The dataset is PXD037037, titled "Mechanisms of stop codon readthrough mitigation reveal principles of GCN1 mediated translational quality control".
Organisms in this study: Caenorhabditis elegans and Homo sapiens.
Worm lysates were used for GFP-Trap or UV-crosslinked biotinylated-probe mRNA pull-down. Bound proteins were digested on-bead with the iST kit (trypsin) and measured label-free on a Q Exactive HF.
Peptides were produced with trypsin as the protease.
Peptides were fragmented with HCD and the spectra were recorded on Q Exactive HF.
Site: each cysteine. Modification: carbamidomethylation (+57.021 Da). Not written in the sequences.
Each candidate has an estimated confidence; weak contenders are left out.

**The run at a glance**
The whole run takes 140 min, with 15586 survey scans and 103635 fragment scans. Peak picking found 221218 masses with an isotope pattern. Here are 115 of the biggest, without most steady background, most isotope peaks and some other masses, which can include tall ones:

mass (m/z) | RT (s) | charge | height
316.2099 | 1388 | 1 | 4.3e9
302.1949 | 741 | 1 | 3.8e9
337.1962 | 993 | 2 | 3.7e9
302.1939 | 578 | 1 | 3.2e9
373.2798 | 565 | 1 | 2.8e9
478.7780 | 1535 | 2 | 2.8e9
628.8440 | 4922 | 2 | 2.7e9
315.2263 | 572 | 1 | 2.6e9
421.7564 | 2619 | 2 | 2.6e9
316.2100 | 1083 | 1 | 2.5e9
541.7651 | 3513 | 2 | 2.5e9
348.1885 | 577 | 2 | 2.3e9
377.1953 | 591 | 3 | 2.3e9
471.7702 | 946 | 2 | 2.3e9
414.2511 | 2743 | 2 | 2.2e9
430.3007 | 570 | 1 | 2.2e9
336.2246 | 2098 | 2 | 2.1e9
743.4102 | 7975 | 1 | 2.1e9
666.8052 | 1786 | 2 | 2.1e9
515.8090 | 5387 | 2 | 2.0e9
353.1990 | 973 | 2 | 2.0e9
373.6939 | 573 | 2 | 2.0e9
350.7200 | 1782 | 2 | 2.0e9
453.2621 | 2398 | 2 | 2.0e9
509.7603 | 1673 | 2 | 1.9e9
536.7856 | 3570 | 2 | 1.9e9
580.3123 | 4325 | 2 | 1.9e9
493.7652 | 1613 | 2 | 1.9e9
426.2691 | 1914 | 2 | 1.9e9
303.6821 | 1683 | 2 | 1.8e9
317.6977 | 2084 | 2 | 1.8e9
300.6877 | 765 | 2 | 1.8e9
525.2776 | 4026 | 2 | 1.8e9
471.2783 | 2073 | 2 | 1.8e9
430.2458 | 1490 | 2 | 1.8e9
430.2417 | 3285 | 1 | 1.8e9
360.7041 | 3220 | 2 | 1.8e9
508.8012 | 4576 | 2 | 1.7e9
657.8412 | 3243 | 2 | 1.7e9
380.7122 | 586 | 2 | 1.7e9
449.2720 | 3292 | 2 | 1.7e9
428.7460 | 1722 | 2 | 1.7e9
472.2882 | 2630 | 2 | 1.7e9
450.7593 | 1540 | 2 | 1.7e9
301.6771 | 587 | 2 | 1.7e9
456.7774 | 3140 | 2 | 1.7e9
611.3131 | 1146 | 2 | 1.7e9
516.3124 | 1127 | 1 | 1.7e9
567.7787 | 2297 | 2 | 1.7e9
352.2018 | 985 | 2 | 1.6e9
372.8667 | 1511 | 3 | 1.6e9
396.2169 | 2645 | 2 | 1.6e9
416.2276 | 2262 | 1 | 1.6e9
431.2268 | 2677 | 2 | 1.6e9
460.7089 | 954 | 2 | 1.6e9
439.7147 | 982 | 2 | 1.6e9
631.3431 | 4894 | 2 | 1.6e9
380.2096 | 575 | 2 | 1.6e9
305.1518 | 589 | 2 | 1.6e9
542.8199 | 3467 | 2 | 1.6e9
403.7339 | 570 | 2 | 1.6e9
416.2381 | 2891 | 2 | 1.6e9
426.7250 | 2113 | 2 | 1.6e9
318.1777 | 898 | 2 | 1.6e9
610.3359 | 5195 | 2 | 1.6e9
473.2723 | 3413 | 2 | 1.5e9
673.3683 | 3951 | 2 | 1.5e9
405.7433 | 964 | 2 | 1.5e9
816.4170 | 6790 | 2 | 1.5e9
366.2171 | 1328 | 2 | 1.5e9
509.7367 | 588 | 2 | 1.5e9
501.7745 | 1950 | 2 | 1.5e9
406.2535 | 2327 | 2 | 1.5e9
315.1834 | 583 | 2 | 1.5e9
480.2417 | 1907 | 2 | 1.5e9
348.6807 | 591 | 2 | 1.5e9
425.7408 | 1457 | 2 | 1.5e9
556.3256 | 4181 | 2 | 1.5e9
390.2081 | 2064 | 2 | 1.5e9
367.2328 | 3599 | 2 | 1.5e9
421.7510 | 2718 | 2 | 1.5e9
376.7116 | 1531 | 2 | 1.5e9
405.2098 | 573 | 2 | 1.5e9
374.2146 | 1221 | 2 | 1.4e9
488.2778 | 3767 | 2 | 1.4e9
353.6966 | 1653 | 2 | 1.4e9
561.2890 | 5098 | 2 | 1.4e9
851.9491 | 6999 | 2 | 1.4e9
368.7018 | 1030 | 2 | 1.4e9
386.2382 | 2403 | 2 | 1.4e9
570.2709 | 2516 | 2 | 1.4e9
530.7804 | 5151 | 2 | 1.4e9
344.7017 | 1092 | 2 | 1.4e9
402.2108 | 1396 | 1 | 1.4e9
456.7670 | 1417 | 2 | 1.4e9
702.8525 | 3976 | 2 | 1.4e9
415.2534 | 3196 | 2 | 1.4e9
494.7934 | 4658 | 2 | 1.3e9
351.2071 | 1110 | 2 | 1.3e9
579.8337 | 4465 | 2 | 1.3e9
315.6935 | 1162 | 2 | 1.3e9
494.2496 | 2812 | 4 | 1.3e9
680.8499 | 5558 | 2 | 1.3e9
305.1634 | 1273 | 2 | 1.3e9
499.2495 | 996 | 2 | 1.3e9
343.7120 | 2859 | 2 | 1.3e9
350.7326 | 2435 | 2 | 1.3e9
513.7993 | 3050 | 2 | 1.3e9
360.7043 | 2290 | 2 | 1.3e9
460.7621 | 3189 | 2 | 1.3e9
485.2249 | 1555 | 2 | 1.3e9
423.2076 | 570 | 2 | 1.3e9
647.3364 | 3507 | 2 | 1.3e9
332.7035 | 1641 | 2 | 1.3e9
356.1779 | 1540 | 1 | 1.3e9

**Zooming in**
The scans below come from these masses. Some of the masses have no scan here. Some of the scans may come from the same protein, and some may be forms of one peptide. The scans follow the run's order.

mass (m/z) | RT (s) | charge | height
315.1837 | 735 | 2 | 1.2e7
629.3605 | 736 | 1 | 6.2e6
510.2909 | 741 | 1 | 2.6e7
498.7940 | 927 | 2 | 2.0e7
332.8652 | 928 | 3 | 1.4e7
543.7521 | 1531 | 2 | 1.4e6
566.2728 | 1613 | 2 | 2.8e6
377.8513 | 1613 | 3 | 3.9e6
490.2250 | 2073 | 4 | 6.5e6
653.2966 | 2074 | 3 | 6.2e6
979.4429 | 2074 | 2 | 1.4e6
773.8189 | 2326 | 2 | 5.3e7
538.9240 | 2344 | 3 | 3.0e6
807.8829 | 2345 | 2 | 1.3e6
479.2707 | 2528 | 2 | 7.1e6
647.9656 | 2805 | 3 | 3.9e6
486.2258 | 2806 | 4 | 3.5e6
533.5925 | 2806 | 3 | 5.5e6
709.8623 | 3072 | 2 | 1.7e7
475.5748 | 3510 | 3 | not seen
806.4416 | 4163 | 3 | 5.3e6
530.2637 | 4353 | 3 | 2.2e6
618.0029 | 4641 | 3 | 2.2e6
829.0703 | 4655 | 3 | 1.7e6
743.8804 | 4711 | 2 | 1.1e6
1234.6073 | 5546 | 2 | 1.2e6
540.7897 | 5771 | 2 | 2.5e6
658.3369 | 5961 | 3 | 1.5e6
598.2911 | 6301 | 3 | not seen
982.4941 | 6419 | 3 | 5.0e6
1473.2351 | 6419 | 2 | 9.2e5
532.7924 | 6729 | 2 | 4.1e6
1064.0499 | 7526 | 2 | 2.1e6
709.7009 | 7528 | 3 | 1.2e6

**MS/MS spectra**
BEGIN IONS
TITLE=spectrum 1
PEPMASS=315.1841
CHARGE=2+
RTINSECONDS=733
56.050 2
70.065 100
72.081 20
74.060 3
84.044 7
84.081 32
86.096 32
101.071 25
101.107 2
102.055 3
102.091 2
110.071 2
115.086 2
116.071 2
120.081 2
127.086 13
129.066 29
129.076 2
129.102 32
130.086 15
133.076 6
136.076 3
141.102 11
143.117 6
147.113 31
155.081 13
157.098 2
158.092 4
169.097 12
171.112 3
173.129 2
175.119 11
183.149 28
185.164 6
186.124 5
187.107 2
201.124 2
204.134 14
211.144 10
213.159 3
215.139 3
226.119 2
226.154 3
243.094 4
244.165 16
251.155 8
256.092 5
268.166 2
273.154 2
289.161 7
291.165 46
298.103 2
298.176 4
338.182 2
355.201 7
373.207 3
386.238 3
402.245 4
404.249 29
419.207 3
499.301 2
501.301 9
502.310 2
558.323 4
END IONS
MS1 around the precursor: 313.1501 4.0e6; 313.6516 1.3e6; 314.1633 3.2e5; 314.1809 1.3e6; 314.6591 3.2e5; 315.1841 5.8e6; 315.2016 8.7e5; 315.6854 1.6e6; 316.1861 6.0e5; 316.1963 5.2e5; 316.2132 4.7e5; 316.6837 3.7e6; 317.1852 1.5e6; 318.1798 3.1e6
Candidate: AGPLSGK 0.99
Protein: Probable ATP-dependent RNA helicase DDX5 (DDX5, P17844, Homo sapiens)
Ions assigned: immonium P at 70.065, y3 at 291.165, immonium L/I at 86.096, immonium K-NH3 at 84.081, y1-H2O at 129.102, y1 at 147.113, b2 at 129.066, y4 at 404.249, internal-PL-CO at 183.149, a2 at 101.071, y1-NH3 at 130.086, y2 at 204.134, internal-GP-CO at 127.086, internal-GP at 155.081, internal-PL at 211.144, y5 at 501.301, y5++ at 251.155, y2-H2O at 186.124, internal-PLS at 298.176, y6 at 558.323, y4-H2O at 386.238, immonium K at 101.107, b3 at 226.119, y2-NH3 at 187.107, y3-H2O at 273.154, internal-LS at 201.124, internal-GPL at 268.166, internal-LS-CO at 173.129

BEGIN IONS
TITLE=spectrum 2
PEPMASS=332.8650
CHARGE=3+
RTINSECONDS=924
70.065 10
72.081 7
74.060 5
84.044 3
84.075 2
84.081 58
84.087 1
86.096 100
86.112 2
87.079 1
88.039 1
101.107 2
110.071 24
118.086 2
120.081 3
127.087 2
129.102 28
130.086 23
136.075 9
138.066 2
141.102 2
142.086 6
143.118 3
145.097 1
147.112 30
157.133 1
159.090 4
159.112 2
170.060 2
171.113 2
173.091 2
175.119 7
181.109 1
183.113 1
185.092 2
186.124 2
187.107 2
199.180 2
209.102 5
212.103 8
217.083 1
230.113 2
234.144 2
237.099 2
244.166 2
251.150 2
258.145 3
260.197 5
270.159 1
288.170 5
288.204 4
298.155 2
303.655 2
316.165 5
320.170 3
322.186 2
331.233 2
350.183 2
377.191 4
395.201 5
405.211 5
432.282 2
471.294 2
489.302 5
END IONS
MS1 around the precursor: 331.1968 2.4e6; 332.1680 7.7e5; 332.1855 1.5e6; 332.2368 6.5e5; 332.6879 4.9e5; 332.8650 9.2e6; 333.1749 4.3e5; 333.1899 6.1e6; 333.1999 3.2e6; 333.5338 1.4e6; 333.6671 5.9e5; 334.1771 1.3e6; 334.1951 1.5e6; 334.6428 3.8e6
Candidate: VSAHIKDVK 0.95
Protein: Caveolae-associated protein 4 (CAVIN4, Q5BKX8, Homo sapiens)
Ions assigned: immonium L/I at 86.096, immonium K-NH3 at 84.081, y1 at 147.112, y1-H2O at 129.102, immonium H at 110.071, y1-NH3 at 130.086, immonium V at 72.081, b4 at 395.201, y1++ at 74.060, internal-AH at 209.102, y4 at 489.302, b4-H2O at 377.191, b3 at 258.145, internal-AHI at 322.186, immonium K at 101.107, y4-H2O at 471.294, a2 at 159.112, internal-HI at 251.150, b2 at 187.107, immonium D at 88.039, y3++ at 181.109

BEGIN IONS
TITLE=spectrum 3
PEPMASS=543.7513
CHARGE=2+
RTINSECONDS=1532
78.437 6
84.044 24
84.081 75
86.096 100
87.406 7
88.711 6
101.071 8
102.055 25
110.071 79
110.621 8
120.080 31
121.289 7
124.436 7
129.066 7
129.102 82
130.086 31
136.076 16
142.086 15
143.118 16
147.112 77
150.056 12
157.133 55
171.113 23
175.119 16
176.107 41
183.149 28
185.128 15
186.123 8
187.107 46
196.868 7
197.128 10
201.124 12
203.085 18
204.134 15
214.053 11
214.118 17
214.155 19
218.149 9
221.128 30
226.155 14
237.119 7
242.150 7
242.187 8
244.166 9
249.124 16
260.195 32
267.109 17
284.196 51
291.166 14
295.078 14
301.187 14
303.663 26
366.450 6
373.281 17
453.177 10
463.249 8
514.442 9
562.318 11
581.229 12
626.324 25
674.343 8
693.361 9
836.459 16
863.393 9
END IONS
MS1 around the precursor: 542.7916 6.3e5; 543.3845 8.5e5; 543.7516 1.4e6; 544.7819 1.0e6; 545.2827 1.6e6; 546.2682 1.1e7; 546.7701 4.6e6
Candidate: M(+15.99)M(+15.99)VMVTASGK 0.98
Protein: ER membrane protein complex subunit 1 (EMC1, Q8N766, Homo sapiens)
Ions assigned: y1-H2O at 129.102, y1 at 147.112, immonium K-NH3 at 84.081, y2-NH3 at 187.107, y1-NH3 at 130.086, y2 at 204.134, y3 at 291.166, b2 at 295.078, y6 at 562.318, y7 at 693.361, y2-H2O at 186.123, y5 at 463.249

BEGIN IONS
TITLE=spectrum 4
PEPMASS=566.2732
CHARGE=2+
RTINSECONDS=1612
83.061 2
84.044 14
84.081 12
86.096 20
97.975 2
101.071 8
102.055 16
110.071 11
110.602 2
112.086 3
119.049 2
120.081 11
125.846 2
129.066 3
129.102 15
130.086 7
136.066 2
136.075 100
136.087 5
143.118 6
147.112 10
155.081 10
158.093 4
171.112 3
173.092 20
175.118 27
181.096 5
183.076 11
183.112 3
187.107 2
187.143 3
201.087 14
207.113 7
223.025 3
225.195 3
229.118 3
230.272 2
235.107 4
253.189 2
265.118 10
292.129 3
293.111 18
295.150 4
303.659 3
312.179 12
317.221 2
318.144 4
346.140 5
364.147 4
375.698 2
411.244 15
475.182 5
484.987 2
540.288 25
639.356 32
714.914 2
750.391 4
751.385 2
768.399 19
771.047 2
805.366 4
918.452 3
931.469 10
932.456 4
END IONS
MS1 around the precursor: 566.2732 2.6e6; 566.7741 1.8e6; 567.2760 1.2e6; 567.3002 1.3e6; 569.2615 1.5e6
Candidate: EAYEVEVHR 0.99
Protein: Protein O-linked-mannose beta-1,2-N-acetylglucosaminyltransferase 1 (POMGNT1, Q8WZA1, Homo sapiens)
Ions assigned: immonium Y at 136.075, y5 at 639.356, y1 at 175.118, y4 at 540.288, a2 at 173.092, y6 at 768.399, internal-YE at 293.111, a1 at 102.055, y3 at 411.244, b2 at 201.087, immonium E-H2O at 84.044, y2 at 312.179, immonium H at 110.071, b2-H2O at 183.076, y7 at 931.469, internal-YE-CO at 265.118, internal-AY-CO at 207.113, b3-H2O at 346.140, b4-H2O at 475.182, y6-H2O at 750.391, y1-NH3 at 158.093, y2-NH3 at 295.150, b3 at 364.147, internal-AY at 235.107, immonium R-NH3 at 112.086, internal-EV at 229.118, y6-H2O++ at 375.698

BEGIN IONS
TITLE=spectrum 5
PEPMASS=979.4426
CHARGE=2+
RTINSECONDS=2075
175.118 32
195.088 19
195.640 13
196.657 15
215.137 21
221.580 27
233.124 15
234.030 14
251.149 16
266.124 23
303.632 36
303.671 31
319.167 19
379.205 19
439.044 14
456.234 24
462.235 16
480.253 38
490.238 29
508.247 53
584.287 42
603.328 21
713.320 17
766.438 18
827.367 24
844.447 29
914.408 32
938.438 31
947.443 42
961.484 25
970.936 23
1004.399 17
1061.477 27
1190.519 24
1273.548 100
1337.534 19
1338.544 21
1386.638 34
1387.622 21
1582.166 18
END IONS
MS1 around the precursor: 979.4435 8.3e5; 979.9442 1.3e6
Candidate: EIAGHIM(+15.99)EFSQDQHGSR 0.99
Protein: Pumilio homolog 1 (PUM1, Q14671, Homo sapiens)
Ions assigned: y11-CH4SO at 1273.548, b5 at 508.247, y5 at 584.287, precursor-CH4SO++ at 947.443, a5 at 480.253, y12-CH4SO at 1386.638, y8 at 914.408, y1 at 175.118, b5-H2O at 490.238, y9 at 1061.477, y7 at 827.367, y10 at 1190.519, y4 at 456.234, precursor-NH3++ at 970.936, internal-AGH at 266.124, b6-H2O at 603.328, a2 at 215.137, y11 isotope at 1338.544, internal-IAGH at 379.205, y3 at 319.167, y11 at 1337.534

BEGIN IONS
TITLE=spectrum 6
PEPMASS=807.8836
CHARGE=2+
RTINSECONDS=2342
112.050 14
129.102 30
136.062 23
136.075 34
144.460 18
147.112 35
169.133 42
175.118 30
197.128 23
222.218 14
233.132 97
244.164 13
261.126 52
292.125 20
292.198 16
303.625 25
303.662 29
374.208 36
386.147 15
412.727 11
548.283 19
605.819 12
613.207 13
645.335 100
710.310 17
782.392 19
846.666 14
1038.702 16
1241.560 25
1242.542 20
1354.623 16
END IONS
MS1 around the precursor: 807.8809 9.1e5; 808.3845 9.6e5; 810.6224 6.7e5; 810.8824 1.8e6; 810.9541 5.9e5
Candidate: M(+15.99)LLDSEQHPCQLK 0.99
Protein: Pyrroline-5-carboxylate reductase 2 (PYCR2, Q96C36, Homo sapiens)
Ions assigned: y5 at 645.335, a2 at 233.132, b2 at 261.126, b3 at 374.208, y1 at 147.112, y1-H2O at 129.102, y10 at 1241.560, b2-CH4SO at 197.128, y6 at 782.392, y4 at 548.283, y11 at 1354.623, internal-PCQ at 386.147

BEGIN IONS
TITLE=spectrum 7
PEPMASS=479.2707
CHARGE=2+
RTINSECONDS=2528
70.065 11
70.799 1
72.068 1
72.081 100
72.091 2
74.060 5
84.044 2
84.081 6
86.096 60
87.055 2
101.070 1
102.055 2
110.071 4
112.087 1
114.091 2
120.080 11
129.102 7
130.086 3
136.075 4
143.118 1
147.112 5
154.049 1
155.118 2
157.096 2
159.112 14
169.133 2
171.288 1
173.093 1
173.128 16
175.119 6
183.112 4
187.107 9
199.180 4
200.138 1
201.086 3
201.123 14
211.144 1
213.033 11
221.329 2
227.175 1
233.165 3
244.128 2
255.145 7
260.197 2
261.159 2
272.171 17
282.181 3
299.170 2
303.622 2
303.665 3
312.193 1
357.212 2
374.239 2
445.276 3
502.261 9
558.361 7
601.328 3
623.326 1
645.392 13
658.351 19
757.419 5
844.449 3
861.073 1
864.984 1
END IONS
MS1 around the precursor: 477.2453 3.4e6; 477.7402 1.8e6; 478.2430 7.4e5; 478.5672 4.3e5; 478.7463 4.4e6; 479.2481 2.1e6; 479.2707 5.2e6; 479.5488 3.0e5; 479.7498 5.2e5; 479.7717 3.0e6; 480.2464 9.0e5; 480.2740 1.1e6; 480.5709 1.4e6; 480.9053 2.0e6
Candidate: LSVGVTEPR 0.99
Protein: Serine protease HTRA2, mitochondrial (HTRA2, O43464, Homo sapiens)
Ions assigned: immonium V at 72.081, immonium L/I at 86.096, y6 at 658.351, y2 at 272.171, a2 at 173.128, internal-SV-CO at 159.112, b2 at 201.123, immonium P at 70.065, internal-SV at 187.107, y4 at 502.261, y2-NH3 at 255.145, internal-VG-CO at 129.102, y1 at 175.119, immonium T at 74.060, y7 at 757.419, b2-H2O at 183.112, y8 at 844.449, y5 at 601.328, b3-H2O at 282.181, immonium E at 102.055, immonium E-H2O at 84.044, internal-VG at 157.096, b4 at 357.212, internal-SVG at 244.128, immonium R-NH3 at 112.087

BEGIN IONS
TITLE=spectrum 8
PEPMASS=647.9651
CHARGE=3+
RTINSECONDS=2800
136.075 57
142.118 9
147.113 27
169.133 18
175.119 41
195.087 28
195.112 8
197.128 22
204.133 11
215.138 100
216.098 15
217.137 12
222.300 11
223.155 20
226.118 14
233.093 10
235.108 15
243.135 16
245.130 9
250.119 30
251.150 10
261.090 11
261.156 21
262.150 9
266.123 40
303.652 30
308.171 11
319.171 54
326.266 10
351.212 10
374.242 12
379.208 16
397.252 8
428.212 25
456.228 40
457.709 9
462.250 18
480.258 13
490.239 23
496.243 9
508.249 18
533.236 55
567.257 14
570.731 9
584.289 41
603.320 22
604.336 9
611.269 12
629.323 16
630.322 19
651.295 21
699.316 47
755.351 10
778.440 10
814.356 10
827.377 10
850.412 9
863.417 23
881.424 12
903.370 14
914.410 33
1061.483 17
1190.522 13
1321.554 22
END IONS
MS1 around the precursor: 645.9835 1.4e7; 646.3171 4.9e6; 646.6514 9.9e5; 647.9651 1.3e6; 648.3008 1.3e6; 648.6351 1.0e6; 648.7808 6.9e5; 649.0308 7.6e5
Relative to scan 5, this peptide measures about 16.00 Da lighter. The peaks in common include that scan's y1, y3, y4, y5, y7, y8, y9 and y10. Shifted by that mass: that scan's y11 to 1321.554.
Candidate: EIAGHIMEFSQDQHGSR 0.99
Protein: Pumilio homolog 1 (PUM1, Q14671, Homo sapiens)
Ions assigned: a2 at 215.138, y3 at 319.171, y6 at 699.316, y5 at 584.289, y1 at 175.119, internal-QH at 266.123, y4 at 456.228, y8 at 914.410, internal-GH at 195.087, b8-H2O at 863.417, b5-H2O at 490.239, b6-H2O at 603.320, y11 at 1321.554, internal-HI-CO at 223.155, b5 at 508.249, y9 at 1061.483, b2 at 243.135, internal-IAGH at 379.208, internal-FS at 235.108, internal-SQ at 216.098, y5-NH3 at 567.257, y10 at 1190.522, a5 at 480.258, internal-IM-CO at 217.137, b8 at 881.424, internal-GHI at 308.171, internal-ME at 261.090, y7 at 827.377, internal-HI at 251.150, internal-IM at 245.130, y2 at 262.150, y8++ at 457.709

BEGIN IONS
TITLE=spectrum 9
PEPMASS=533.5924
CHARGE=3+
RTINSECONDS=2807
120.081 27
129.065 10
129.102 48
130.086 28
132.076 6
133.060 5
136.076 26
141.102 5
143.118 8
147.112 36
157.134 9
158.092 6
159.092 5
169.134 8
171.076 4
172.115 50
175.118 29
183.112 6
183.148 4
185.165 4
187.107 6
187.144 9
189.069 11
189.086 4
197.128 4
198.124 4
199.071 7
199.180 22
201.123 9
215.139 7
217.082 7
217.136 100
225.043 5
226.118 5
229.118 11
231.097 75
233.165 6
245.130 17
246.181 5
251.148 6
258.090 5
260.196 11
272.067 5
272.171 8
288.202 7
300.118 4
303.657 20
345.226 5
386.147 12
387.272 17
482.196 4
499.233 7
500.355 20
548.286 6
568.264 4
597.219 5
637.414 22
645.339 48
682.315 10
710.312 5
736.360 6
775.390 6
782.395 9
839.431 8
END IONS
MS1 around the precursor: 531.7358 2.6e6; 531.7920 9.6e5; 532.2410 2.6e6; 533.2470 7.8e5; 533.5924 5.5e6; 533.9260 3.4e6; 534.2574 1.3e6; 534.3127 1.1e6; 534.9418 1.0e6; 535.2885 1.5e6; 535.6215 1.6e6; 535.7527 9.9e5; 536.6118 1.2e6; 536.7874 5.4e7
Against scan 6, this peptide measures about 16.00 Da lighter. The peaks in common include scan 6's y1, y4, y5 and y6. Moved by the same mass: that scan's b2 to 245.130.
Candidate: MLLDSEQHPCQLK 0.99
Protein: Pyrroline-5-carboxylate reductase 2 (PYCR2, Q96C36, Homo sapiens)
Ions assigned: a2 at 217.136, y5 at 645.339, y1-H2O at 129.102, y1 at 147.112, y1-NH3 at 130.086, b2 at 245.130, internal-PCQ at 386.147, y2 at 260.196, y6 at 782.395, internal-PCQL at 499.233, y4 at 548.286, internal-SEQH at 482.196

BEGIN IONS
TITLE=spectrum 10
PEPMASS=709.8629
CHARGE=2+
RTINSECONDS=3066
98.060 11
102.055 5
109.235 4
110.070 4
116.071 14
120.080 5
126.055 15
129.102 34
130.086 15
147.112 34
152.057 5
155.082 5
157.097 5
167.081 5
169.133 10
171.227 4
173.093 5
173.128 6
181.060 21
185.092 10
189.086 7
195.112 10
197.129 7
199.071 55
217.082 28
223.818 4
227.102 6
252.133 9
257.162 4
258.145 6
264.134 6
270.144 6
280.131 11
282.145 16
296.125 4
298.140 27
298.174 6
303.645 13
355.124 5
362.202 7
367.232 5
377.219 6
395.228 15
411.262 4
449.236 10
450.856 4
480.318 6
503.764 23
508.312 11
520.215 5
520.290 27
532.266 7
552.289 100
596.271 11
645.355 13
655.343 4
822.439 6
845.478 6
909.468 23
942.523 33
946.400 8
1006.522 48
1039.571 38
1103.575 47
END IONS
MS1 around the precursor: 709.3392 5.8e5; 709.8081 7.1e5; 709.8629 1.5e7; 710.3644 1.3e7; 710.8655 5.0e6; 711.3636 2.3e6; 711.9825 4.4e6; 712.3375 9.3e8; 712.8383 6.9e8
Candidate: ESVPPSIIM(+15.99)SSQK 0.99
Protein: NADH dehydrogenase [ubiquinone] 1 alpha subcomplex subunit 7 (NDUFA7, O95182, Homo sapiens)
Ions assigned: y10++ at 552.289, b2-H2O at 199.071, y9 at 1006.522, y10 at 1103.575, y10-CH4SO at 1039.571, y1-H2O at 129.102, y1 at 147.112, y9-CH4SO at 942.523, b2 at 217.082, y10-CH4SO++ at 520.290, b3-H2O at 298.140, y9++ at 503.764, y8 at 909.468, internal-PPS at 282.145, y1-NH3 at 130.086, internal-PPSI at 395.228, y6-CH4SO at 645.355, internal-PPSII at 508.312, y5 at 596.271, internal-VP-CO at 169.133, internal-PS at 185.092, internal-PP at 195.112, y4 at 449.236, a2 at 189.086, y3 at 362.202, internal-VP at 197.129, y7 at 822.439, y2-NH3 at 258.145, internal-PSI at 298.174, internal-PPS-H2O at 264.134, a1 at 102.055, internal-PS-CO at 157.097, internal-PS-H2O at 167.081, internal-PSII at 411.262, y2-H2O at 257.162, internal-PPSIIM(+15.99) at 655.343

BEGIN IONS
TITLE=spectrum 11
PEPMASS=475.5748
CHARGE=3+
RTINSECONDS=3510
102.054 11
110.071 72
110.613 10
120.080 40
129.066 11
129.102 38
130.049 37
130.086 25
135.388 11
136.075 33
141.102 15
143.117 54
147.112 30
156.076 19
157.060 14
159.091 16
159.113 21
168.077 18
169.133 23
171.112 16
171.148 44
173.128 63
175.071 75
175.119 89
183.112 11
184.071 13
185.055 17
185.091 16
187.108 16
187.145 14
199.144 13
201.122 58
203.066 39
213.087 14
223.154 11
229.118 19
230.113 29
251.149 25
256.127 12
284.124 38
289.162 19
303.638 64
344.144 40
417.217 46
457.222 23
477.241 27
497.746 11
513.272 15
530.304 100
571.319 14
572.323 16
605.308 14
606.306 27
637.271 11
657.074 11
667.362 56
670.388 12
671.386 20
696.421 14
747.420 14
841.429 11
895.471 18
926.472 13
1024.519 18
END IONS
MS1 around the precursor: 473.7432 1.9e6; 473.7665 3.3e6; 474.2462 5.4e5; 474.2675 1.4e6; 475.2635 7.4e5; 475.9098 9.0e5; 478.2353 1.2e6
Candidate: DSVVEDLHLQNR 0.99
Protein: Centrosomal protein of 290 kDa (CEP290, O15078, Homo sapiens)
Ions assigned: y4 at 530.304, y1 at 175.119, a2 at 175.071, immonium H at 110.071, y5 at 667.362, y3 at 417.217, internal-VED at 344.144, b2 at 203.066, b3-H2O at 284.124, y2 at 289.162, y8 at 1024.519, y7 at 895.471, b2-H2O at 185.055, y4-NH3 at 513.272, immonium E at 102.054

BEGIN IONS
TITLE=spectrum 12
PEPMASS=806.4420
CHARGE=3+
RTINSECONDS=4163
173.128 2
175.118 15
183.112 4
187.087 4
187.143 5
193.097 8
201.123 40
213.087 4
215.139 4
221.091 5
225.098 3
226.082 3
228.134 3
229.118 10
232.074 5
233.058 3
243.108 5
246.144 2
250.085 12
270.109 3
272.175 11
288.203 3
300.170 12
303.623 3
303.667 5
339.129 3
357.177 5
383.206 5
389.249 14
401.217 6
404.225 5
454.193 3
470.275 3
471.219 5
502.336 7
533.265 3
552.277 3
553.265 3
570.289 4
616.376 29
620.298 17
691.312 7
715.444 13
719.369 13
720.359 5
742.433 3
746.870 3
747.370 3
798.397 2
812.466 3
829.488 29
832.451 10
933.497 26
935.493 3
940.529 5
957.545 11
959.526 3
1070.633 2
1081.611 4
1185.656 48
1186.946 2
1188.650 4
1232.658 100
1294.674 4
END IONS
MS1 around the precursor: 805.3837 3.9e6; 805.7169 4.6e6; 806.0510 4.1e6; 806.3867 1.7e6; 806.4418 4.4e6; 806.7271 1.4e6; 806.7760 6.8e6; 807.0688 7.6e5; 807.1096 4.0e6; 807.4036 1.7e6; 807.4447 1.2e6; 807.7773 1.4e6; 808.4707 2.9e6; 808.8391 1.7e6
Candidate: ARVTYGTPSLWARLSVGVTEPR picked at isotope +1 0.55 or anything else 0.45
Protein: Serine protease HTRA2, mitochondrial (HTRA2, O43464, Homo sapiens), if the peptide is right
Ions assigned: b11 at 1232.658, b9 at 933.497, y1 at 175.118, y9 at 957.545, y2 at 272.175, y3 at 401.217, y3-H2O at 383.206, y9-NH3 at 940.529, y13++ at 742.433, y9-H2O++ at 470.275

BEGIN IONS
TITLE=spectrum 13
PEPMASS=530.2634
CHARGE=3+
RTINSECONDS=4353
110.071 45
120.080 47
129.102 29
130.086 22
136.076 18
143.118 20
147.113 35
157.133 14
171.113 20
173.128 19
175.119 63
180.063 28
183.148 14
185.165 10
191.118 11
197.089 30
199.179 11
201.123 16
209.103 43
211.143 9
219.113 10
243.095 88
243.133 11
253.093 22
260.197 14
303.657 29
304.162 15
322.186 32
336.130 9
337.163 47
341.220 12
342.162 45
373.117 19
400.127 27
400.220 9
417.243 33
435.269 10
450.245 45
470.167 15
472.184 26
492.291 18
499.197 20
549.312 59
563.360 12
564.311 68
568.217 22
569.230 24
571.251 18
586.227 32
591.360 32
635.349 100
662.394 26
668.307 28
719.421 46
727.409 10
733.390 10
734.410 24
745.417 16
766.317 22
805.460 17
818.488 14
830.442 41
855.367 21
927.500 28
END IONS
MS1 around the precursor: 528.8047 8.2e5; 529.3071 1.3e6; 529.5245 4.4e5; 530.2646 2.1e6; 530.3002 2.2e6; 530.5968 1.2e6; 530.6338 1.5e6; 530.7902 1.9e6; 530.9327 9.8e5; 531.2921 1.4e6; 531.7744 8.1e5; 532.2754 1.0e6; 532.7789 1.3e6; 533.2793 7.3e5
Candidate: DHM(+15.99)VSPTAVAFLER 0.99
Protein: Syntaxin-10 (STX10, O60499, Homo sapiens)
Ions assigned: y5 at 635.349, y4 at 564.311, y1 at 175.119, immonium F at 120.080, immonium H at 110.071, y3 at 417.243, b5 at 586.227, b3 at 400.127, y6 at 734.410, b7-H2O at 766.317, b5-H2O at 568.217, b2 at 253.093, b8 at 855.367, b4 at 499.197, y7 at 805.460, y2 at 304.162, b3-CH4SO at 336.130, y3-NH3 at 400.220
Another precursor seems to contribute: AHQLVLPPCDVVIK, 3+, precursor 530.30. Ions: y1 at 147.113, b2 at 209.103, y2 at 260.197, b3 at 337.163, b4 at 450.245, b5 at 549.312, b6 at 662.394, y6 at 733.390, y7 at 830.442, y8 at 927.500

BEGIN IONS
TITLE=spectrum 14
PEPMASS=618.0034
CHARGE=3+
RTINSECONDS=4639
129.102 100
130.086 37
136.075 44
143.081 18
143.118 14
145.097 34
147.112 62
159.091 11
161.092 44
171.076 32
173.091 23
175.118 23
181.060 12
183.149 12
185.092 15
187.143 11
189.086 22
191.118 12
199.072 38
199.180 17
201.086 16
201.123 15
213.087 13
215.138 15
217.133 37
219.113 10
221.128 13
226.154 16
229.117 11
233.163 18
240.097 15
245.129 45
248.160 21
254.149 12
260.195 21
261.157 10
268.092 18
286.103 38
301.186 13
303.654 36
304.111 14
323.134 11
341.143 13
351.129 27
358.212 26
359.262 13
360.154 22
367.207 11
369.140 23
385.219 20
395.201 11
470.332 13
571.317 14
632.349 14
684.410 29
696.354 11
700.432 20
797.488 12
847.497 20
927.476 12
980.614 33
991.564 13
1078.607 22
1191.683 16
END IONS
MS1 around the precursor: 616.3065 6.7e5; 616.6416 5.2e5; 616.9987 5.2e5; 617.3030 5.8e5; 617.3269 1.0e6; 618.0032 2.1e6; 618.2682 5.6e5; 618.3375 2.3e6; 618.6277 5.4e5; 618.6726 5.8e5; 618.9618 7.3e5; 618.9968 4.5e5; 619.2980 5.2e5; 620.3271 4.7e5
Candidate: TSDPFILSGHILSVHTK 0.99
Protein: Zinc finger protein 711 (ZNF711, Q9Y462, Homo sapiens)
Ions assigned: y1-H2O at 129.102, y1 at 147.112, a2 at 161.092, b3-H2O at 286.103, y1-NH3 at 130.086, b2-H2O at 171.076, y6 at 684.410, internal-PFI at 358.212, b2 at 189.086, internal-DPF at 360.154, y10 at 1078.607, y2 at 248.160, y3 at 385.219, y11 at 1191.683, b3 at 304.111, y5 at 571.317, y9 at 991.564, y7 at 797.488, internal-LSGH at 395.201, y3-H2O at 367.207

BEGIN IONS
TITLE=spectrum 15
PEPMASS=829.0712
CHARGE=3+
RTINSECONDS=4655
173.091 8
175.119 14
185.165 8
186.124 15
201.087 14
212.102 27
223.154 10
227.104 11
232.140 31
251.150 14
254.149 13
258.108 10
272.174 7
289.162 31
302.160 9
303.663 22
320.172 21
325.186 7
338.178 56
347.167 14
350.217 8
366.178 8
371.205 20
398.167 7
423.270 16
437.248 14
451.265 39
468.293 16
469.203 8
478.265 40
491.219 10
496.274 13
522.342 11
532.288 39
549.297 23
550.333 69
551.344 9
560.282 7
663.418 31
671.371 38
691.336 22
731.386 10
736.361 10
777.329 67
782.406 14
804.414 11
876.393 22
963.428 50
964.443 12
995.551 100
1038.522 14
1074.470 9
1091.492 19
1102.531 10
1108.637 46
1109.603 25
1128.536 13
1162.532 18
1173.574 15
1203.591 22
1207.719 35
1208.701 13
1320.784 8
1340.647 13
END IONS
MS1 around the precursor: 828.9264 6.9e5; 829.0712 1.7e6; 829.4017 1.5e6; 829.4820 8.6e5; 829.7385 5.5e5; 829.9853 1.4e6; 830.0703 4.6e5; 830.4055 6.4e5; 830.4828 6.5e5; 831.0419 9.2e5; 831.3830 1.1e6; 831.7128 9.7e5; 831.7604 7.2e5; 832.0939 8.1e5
Candidate: GTAEGAVDAM(+15.99)LLHGQDVITVSN(+0.98)GGR 0.85 or anything else 0.15
Protein: ER membrane protein complex subunit 1 (EMC1, Q8N766, Homo sapiens)
Ions assigned: y3 at 289.162, y2 at 232.140, b3-H2O at 212.102, y7 at 691.336, y12 at 1203.591, y1 at 175.119, y13 at 1340.647, y22++ at 1128.536, y8 at 804.414, y5 at 491.219, b6-H2O at 469.203, b5-H2O at 398.167

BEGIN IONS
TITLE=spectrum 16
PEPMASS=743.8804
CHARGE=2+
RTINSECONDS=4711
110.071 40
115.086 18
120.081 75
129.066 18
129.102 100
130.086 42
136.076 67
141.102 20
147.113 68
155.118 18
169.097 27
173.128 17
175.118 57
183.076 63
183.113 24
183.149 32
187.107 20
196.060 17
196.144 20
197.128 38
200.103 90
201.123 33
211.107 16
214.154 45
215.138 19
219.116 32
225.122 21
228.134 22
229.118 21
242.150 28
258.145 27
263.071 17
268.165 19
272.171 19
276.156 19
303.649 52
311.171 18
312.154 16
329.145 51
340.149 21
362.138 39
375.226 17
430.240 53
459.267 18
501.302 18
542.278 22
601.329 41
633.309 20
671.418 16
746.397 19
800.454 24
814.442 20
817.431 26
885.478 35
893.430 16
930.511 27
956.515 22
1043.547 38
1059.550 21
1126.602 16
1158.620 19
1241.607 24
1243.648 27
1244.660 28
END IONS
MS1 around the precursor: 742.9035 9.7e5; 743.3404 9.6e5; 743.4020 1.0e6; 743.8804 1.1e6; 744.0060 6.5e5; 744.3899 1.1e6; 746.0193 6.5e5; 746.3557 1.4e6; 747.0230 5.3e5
Candidate: AQEVELALEEVEK 0.99
Protein: Centrosomal protein of 290 kDa (CEP290, O15078, Homo sapiens)
Ions assigned: y1-H2O at 129.102, b2 at 200.103, y1 at 147.113, b2-NH3 at 183.076, b3 at 329.145, y1-NH3 at 130.086, y2-H2O at 258.145, y8 at 930.511, y7 at 817.431, y9 at 1059.550, y5 at 633.309, y10 at 1158.620, y6 at 746.397, y2 at 276.156, y3 at 375.226

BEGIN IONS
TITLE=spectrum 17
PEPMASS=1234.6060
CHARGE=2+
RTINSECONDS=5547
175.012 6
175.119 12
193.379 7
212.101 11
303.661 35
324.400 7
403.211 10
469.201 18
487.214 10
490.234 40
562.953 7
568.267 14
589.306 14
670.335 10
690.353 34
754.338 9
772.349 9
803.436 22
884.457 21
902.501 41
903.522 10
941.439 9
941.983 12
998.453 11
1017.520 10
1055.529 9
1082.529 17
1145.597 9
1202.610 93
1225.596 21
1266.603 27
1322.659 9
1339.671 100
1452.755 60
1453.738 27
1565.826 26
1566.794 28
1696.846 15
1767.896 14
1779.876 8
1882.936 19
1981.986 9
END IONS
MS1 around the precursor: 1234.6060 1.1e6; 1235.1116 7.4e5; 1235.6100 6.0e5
Candidate: GTAEGAVDAMLLHGQDVITVSNGGR 0.99
Protein: ER membrane protein complex subunit 1 (EMC1, Q8N766, Homo sapiens)
Ions assigned: y13 at 1339.671, y12 at 1202.610, y14 at 1452.755, y9 at 902.501, y5 at 490.234, y7 at 690.353, b13 at 1266.603, y15 at 1565.826, y8 at 803.436, precursor-H2O++ at 1225.596, y17++ at 884.457, y18 at 1882.936, b6-H2O at 469.201, y17 at 1767.896, y6 at 589.306, b7-H2O at 568.267, y1 at 175.119, y18++ at 941.983, b11-H2O at 998.453, b3-H2O at 212.101, y13++ at 670.335, b6 at 487.214, y10 at 1017.520, y4 at 403.211, b9-H2O at 754.338, y11 at 1145.597, y21++ at 1055.529, y13-NH3 at 1322.659, b9 at 772.349, y19 at 1981.986

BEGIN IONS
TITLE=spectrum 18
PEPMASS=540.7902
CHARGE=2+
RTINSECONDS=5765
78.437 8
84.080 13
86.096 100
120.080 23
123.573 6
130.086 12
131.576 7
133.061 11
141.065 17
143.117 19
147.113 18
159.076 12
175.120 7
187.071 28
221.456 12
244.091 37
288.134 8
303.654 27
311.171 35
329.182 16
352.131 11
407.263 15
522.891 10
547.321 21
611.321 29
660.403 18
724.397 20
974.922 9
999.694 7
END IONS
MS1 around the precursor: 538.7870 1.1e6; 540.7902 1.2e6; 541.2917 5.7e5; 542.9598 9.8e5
Candidate: ADGLLGM(+15.99)FLK 0.99
Protein: ER membrane protein complex subunit 1 (EMC1, Q8N766, Homo sapiens)
Ions assigned: immonium L/I at 86.096, b3 at 244.091, y5 at 611.321, b2 at 187.071, immonium F at 120.080, y5-CH4SO at 547.321, y6 at 724.397, y1 at 147.113, y6-CH4SO at 660.403, y3 at 407.263, immonium K-NH3 at 84.080, a2 at 159.076, y1-NH3 at 130.086, internal-GM(+15.99)F at 352.131

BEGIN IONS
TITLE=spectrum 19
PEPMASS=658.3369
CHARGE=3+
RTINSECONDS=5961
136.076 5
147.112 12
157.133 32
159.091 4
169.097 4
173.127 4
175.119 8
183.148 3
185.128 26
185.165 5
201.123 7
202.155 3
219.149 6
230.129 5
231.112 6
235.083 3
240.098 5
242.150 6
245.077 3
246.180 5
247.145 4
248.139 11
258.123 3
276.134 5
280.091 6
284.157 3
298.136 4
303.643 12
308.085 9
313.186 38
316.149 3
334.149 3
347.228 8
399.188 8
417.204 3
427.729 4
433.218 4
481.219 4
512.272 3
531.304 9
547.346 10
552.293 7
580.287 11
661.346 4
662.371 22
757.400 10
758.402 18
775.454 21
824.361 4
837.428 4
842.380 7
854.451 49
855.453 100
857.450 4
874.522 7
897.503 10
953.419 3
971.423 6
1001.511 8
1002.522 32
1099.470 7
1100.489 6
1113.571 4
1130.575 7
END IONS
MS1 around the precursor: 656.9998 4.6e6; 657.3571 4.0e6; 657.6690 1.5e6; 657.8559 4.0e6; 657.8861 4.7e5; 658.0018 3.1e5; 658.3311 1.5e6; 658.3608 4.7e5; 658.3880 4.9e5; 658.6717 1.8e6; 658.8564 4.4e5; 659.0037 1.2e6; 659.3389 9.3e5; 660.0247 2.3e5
Candidate: FVD(-18.01)HVFDEQVIDSLTVK 0.80 or anything else 0.20
Protein: Dolichyl-diphosphooligosaccharide--protein glycosyltransferase subunit 1 (RPN1, P04843, Homo sapiens), if the peptide is right
Ions assigned: y6 at 662.371, y7 at 775.454, y1 at 147.112, b5 at 580.287, y5 at 547.346, y3 at 347.228, y8 at 874.522, a5 at 552.293, b7 at 842.380, a2 at 219.149, b8 at 971.423, y2 at 246.180, b4 at 481.219, internal-IDS-H2O at 298.136, b2 at 247.145, internal-VD(-18.01)HV at 433.218, internal-VD(-18.01)H at 334.149, b8-H2O at 953.419, internal-IDS at 316.149

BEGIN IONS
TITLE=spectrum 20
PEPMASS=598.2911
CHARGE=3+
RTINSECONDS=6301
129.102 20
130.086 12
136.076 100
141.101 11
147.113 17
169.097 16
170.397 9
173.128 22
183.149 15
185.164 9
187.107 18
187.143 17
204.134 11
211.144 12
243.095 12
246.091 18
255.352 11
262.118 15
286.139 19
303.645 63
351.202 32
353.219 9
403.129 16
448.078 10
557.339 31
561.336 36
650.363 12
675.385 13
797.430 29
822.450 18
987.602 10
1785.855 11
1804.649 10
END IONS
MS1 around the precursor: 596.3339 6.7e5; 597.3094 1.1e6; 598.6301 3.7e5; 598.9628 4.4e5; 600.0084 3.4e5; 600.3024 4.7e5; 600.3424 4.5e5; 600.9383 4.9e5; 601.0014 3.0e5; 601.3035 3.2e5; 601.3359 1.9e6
Candidate: ESGM(+15.99)SSLYVFNPIFGK picked at isotope +1 0.90
Protein: ER membrane protein complex subunit 1 (EMC1, Q8N766, Homo sapiens)
Ions assigned: immonium Y at 136.076, y5 at 561.336, y3 at 351.202, y1-H2O at 129.102, y2-NH3 at 187.107, y7 at 822.450, y1 at 147.113, b4-H2O at 403.129, internal-PI-CO at 183.149, internal-FN at 262.118, y6 at 675.385, internal-PI at 211.144, y1-NH3 at 130.086, y2 at 204.134

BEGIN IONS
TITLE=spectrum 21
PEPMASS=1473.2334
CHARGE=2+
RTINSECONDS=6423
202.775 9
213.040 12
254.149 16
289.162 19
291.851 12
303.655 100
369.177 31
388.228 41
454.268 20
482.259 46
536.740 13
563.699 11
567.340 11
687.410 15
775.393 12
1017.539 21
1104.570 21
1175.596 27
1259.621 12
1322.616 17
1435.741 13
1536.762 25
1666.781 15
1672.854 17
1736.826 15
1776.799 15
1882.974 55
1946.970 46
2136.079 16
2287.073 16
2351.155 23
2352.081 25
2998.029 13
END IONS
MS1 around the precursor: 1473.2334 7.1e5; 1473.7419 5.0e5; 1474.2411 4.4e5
Candidate: IDGPVISESTPIAETIM(+15.99)ASSNESLVVNR 0.90
Protein: Lamina-associated polypeptide 2, isoforms beta/gamma (TMPO, P42167, Homo sapiens)
Ions assigned: y18-CH4SO at 1882.974, b5 at 482.259, y18 at 1946.970, y3 at 388.228, internal-DGPV at 369.177, y11 at 1175.596, y14 at 1536.762, y22 at 2351.155, y9 at 1017.539, y10 at 1104.570, y2 at 289.162, y16-CH4SO at 1672.854, y12 at 1322.616, internal-GPV at 254.149, y6 at 687.410, y16 at 1736.826, y13 at 1435.741

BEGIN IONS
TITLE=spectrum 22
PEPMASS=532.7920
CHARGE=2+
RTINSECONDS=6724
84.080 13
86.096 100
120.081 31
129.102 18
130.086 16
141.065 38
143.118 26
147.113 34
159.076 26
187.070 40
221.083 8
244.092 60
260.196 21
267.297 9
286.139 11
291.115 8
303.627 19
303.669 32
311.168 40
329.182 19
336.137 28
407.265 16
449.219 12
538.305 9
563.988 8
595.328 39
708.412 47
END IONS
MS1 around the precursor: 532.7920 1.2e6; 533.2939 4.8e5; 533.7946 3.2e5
Relative to scan 18, this peptide measures about 16.00 Da lighter. The peaks in common include scan 18's b2, b3, y1 and y3. Shifted by that mass: scan 18's y5 to 595.328, y6 to 708.412.
Candidate: ADGLLGMFLK 0.99
Protein: ER membrane protein complex subunit 1 (EMC1, Q8N766, Homo sapiens)
Ions assigned: immonium L/I at 86.096, b3 at 244.092, y6 at 708.412, b2 at 187.070, y5 at 595.328, y1 at 147.113, immonium F at 120.081, internal-GMF at 336.137, a2 at 159.076, y2 at 260.196, y1-H2O at 129.102, y1-NH3 at 130.086, y3 at 407.265, immonium K-NH3 at 84.080, internal-LGMF at 449.219, internal-DGL at 286.139, y4 at 538.305

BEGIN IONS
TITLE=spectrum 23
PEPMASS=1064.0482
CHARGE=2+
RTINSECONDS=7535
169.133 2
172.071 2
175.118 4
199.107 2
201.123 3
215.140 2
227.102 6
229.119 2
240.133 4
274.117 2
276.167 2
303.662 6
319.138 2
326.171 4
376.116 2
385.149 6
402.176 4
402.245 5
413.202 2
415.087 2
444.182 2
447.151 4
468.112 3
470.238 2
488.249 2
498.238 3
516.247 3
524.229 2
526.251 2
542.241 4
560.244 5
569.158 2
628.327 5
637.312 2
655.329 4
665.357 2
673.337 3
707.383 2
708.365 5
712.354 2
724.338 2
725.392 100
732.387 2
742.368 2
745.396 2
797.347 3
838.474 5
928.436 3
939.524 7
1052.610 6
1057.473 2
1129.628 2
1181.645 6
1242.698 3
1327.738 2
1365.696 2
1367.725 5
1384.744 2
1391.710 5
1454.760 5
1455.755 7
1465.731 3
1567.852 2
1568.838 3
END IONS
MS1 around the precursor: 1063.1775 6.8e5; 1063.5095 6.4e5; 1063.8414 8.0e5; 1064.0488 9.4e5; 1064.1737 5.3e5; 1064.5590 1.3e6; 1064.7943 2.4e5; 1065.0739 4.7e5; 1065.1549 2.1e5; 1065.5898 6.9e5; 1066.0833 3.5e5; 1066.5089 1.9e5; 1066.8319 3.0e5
Candidate: DLTTELSWELTIPPEVQR 0.99
Protein: ER membrane protein complex subunit 1 (EMC1, Q8N766, Homo sapiens)
Ions assigned: y6 at 725.392, y8 at 939.524, y12 isotope at 1455.755, y10 at 1181.645, internal-PE at 227.102, y9 at 1052.610, y12 at 1454.760, y11 at 1367.725, y6-NH3 at 708.365, y7 at 838.474, y3 at 402.245, internal-PEV at 326.171, b5-H2O at 542.241, b6-H2O at 655.329, y1 at 175.118, a2 at 201.123, b6 at 673.337, internal-ELSW at 516.247, b8-H2O at 928.436, b4-H2O at 413.202, internal-PE-CO at 199.107, b9-H2O at 1057.473, b7-H2O at 742.368, internal-LT at 215.140, internal-SW at 274.117, y13 at 1567.852, y6-H2O at 707.383, b2 at 229.119

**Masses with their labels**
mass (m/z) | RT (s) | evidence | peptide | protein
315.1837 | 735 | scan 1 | AGPLSGK | DDX5
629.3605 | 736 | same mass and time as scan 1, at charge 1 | AGPLSGK | DDX5
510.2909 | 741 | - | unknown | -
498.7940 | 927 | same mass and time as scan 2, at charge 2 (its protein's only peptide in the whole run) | VSAHIKDVK | CAVIN4 (rests on one peptide)
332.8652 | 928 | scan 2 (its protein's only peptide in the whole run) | VSAHIKDVK | CAVIN4 (rests on one peptide)
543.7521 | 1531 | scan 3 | M(+15.99)M(+15.99)VMVTASGK | EMC1
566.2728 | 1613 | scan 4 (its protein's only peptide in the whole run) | EAYEVEVHR | POMGNT1 (rests on one peptide)
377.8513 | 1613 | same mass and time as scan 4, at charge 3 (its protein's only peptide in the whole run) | EAYEVEVHR | POMGNT1 (rests on one peptide)
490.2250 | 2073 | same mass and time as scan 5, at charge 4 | EIAGHIM(+15.99)EFSQDQHGSR | PUM1
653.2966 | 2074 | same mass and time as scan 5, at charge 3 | EIAGHIM(+15.99)EFSQDQHGSR | PUM1
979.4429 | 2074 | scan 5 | EIAGHIM(+15.99)EFSQDQHGSR | PUM1
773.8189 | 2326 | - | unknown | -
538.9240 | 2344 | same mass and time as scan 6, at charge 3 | M(+15.99)LLDSEQHPCQLK | PYCR2
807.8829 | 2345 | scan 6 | M(+15.99)LLDSEQHPCQLK | PYCR2
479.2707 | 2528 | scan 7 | LSVGVTEPR | HTRA2
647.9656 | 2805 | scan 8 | EIAGHIMEFSQDQHGSR | PUM1
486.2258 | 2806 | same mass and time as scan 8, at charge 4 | EIAGHIMEFSQDQHGSR | PUM1
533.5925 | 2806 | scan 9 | MLLDSEQHPCQLK | PYCR2
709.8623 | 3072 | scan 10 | ESVPPSIIM(+15.99)SSQK | NDUFA7
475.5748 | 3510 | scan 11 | DSVVEDLHLQNR | CEP290
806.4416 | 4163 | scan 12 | ARVTYGTPSLWARLSVGVTEPR picked at isotope +1 (uncertain) | HTRA2, if the peptide is right
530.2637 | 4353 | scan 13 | DHM(+15.99)VSPTAVAFLER | STX10
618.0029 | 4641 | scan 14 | TSDPFILSGHILSVHTK | ZNF711
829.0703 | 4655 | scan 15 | GTAEGAVDAM(+15.99)LLHGQDVITVSN(+0.98)GGR | EMC1
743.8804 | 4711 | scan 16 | AQEVELALEEVEK | CEP290
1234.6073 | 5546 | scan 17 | GTAEGAVDAMLLHGQDVITVSNGGR | EMC1
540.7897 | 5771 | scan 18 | ADGLLGM(+15.99)FLK | EMC1
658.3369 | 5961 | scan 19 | FVD(-18.01)HVFDEQVIDSLTVK (uncertain) | RPN1, if the peptide is right
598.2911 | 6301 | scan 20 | ESGM(+15.99)SSLYVFNPIFGK picked at isotope +1 | EMC1
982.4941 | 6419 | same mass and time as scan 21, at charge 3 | IDGPVISESTPIAETIM(+15.99)ASSNESLVVNR | TMPO
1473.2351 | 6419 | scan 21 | IDGPVISESTPIAETIM(+15.99)ASSNESLVVNR | TMPO
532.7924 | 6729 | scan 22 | ADGLLGMFLK | EMC1
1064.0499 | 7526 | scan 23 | DLTTELSWELTIPPEVQR | EMC1
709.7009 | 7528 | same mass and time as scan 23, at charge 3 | DLTTELSWELTIPPEVQR | EMC1

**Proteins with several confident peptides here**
- Scans 3, 15, 17, 18, 20, 22 and 23: 5 peptides of ER membrane protein complex subunit 1 (EMC1, Q8N766, Homo sapiens). These scans cover residues 81-105, 477-486, 535-544, 595-610 and 689-706 of its 993 residues.
- Scans 11 and 16: 2 peptides of Centrosomal protein of 290 kDa (CEP290, O15078, Homo sapiens). These scans cover residues 63-75 and 2012-2023 of its 2479 residues.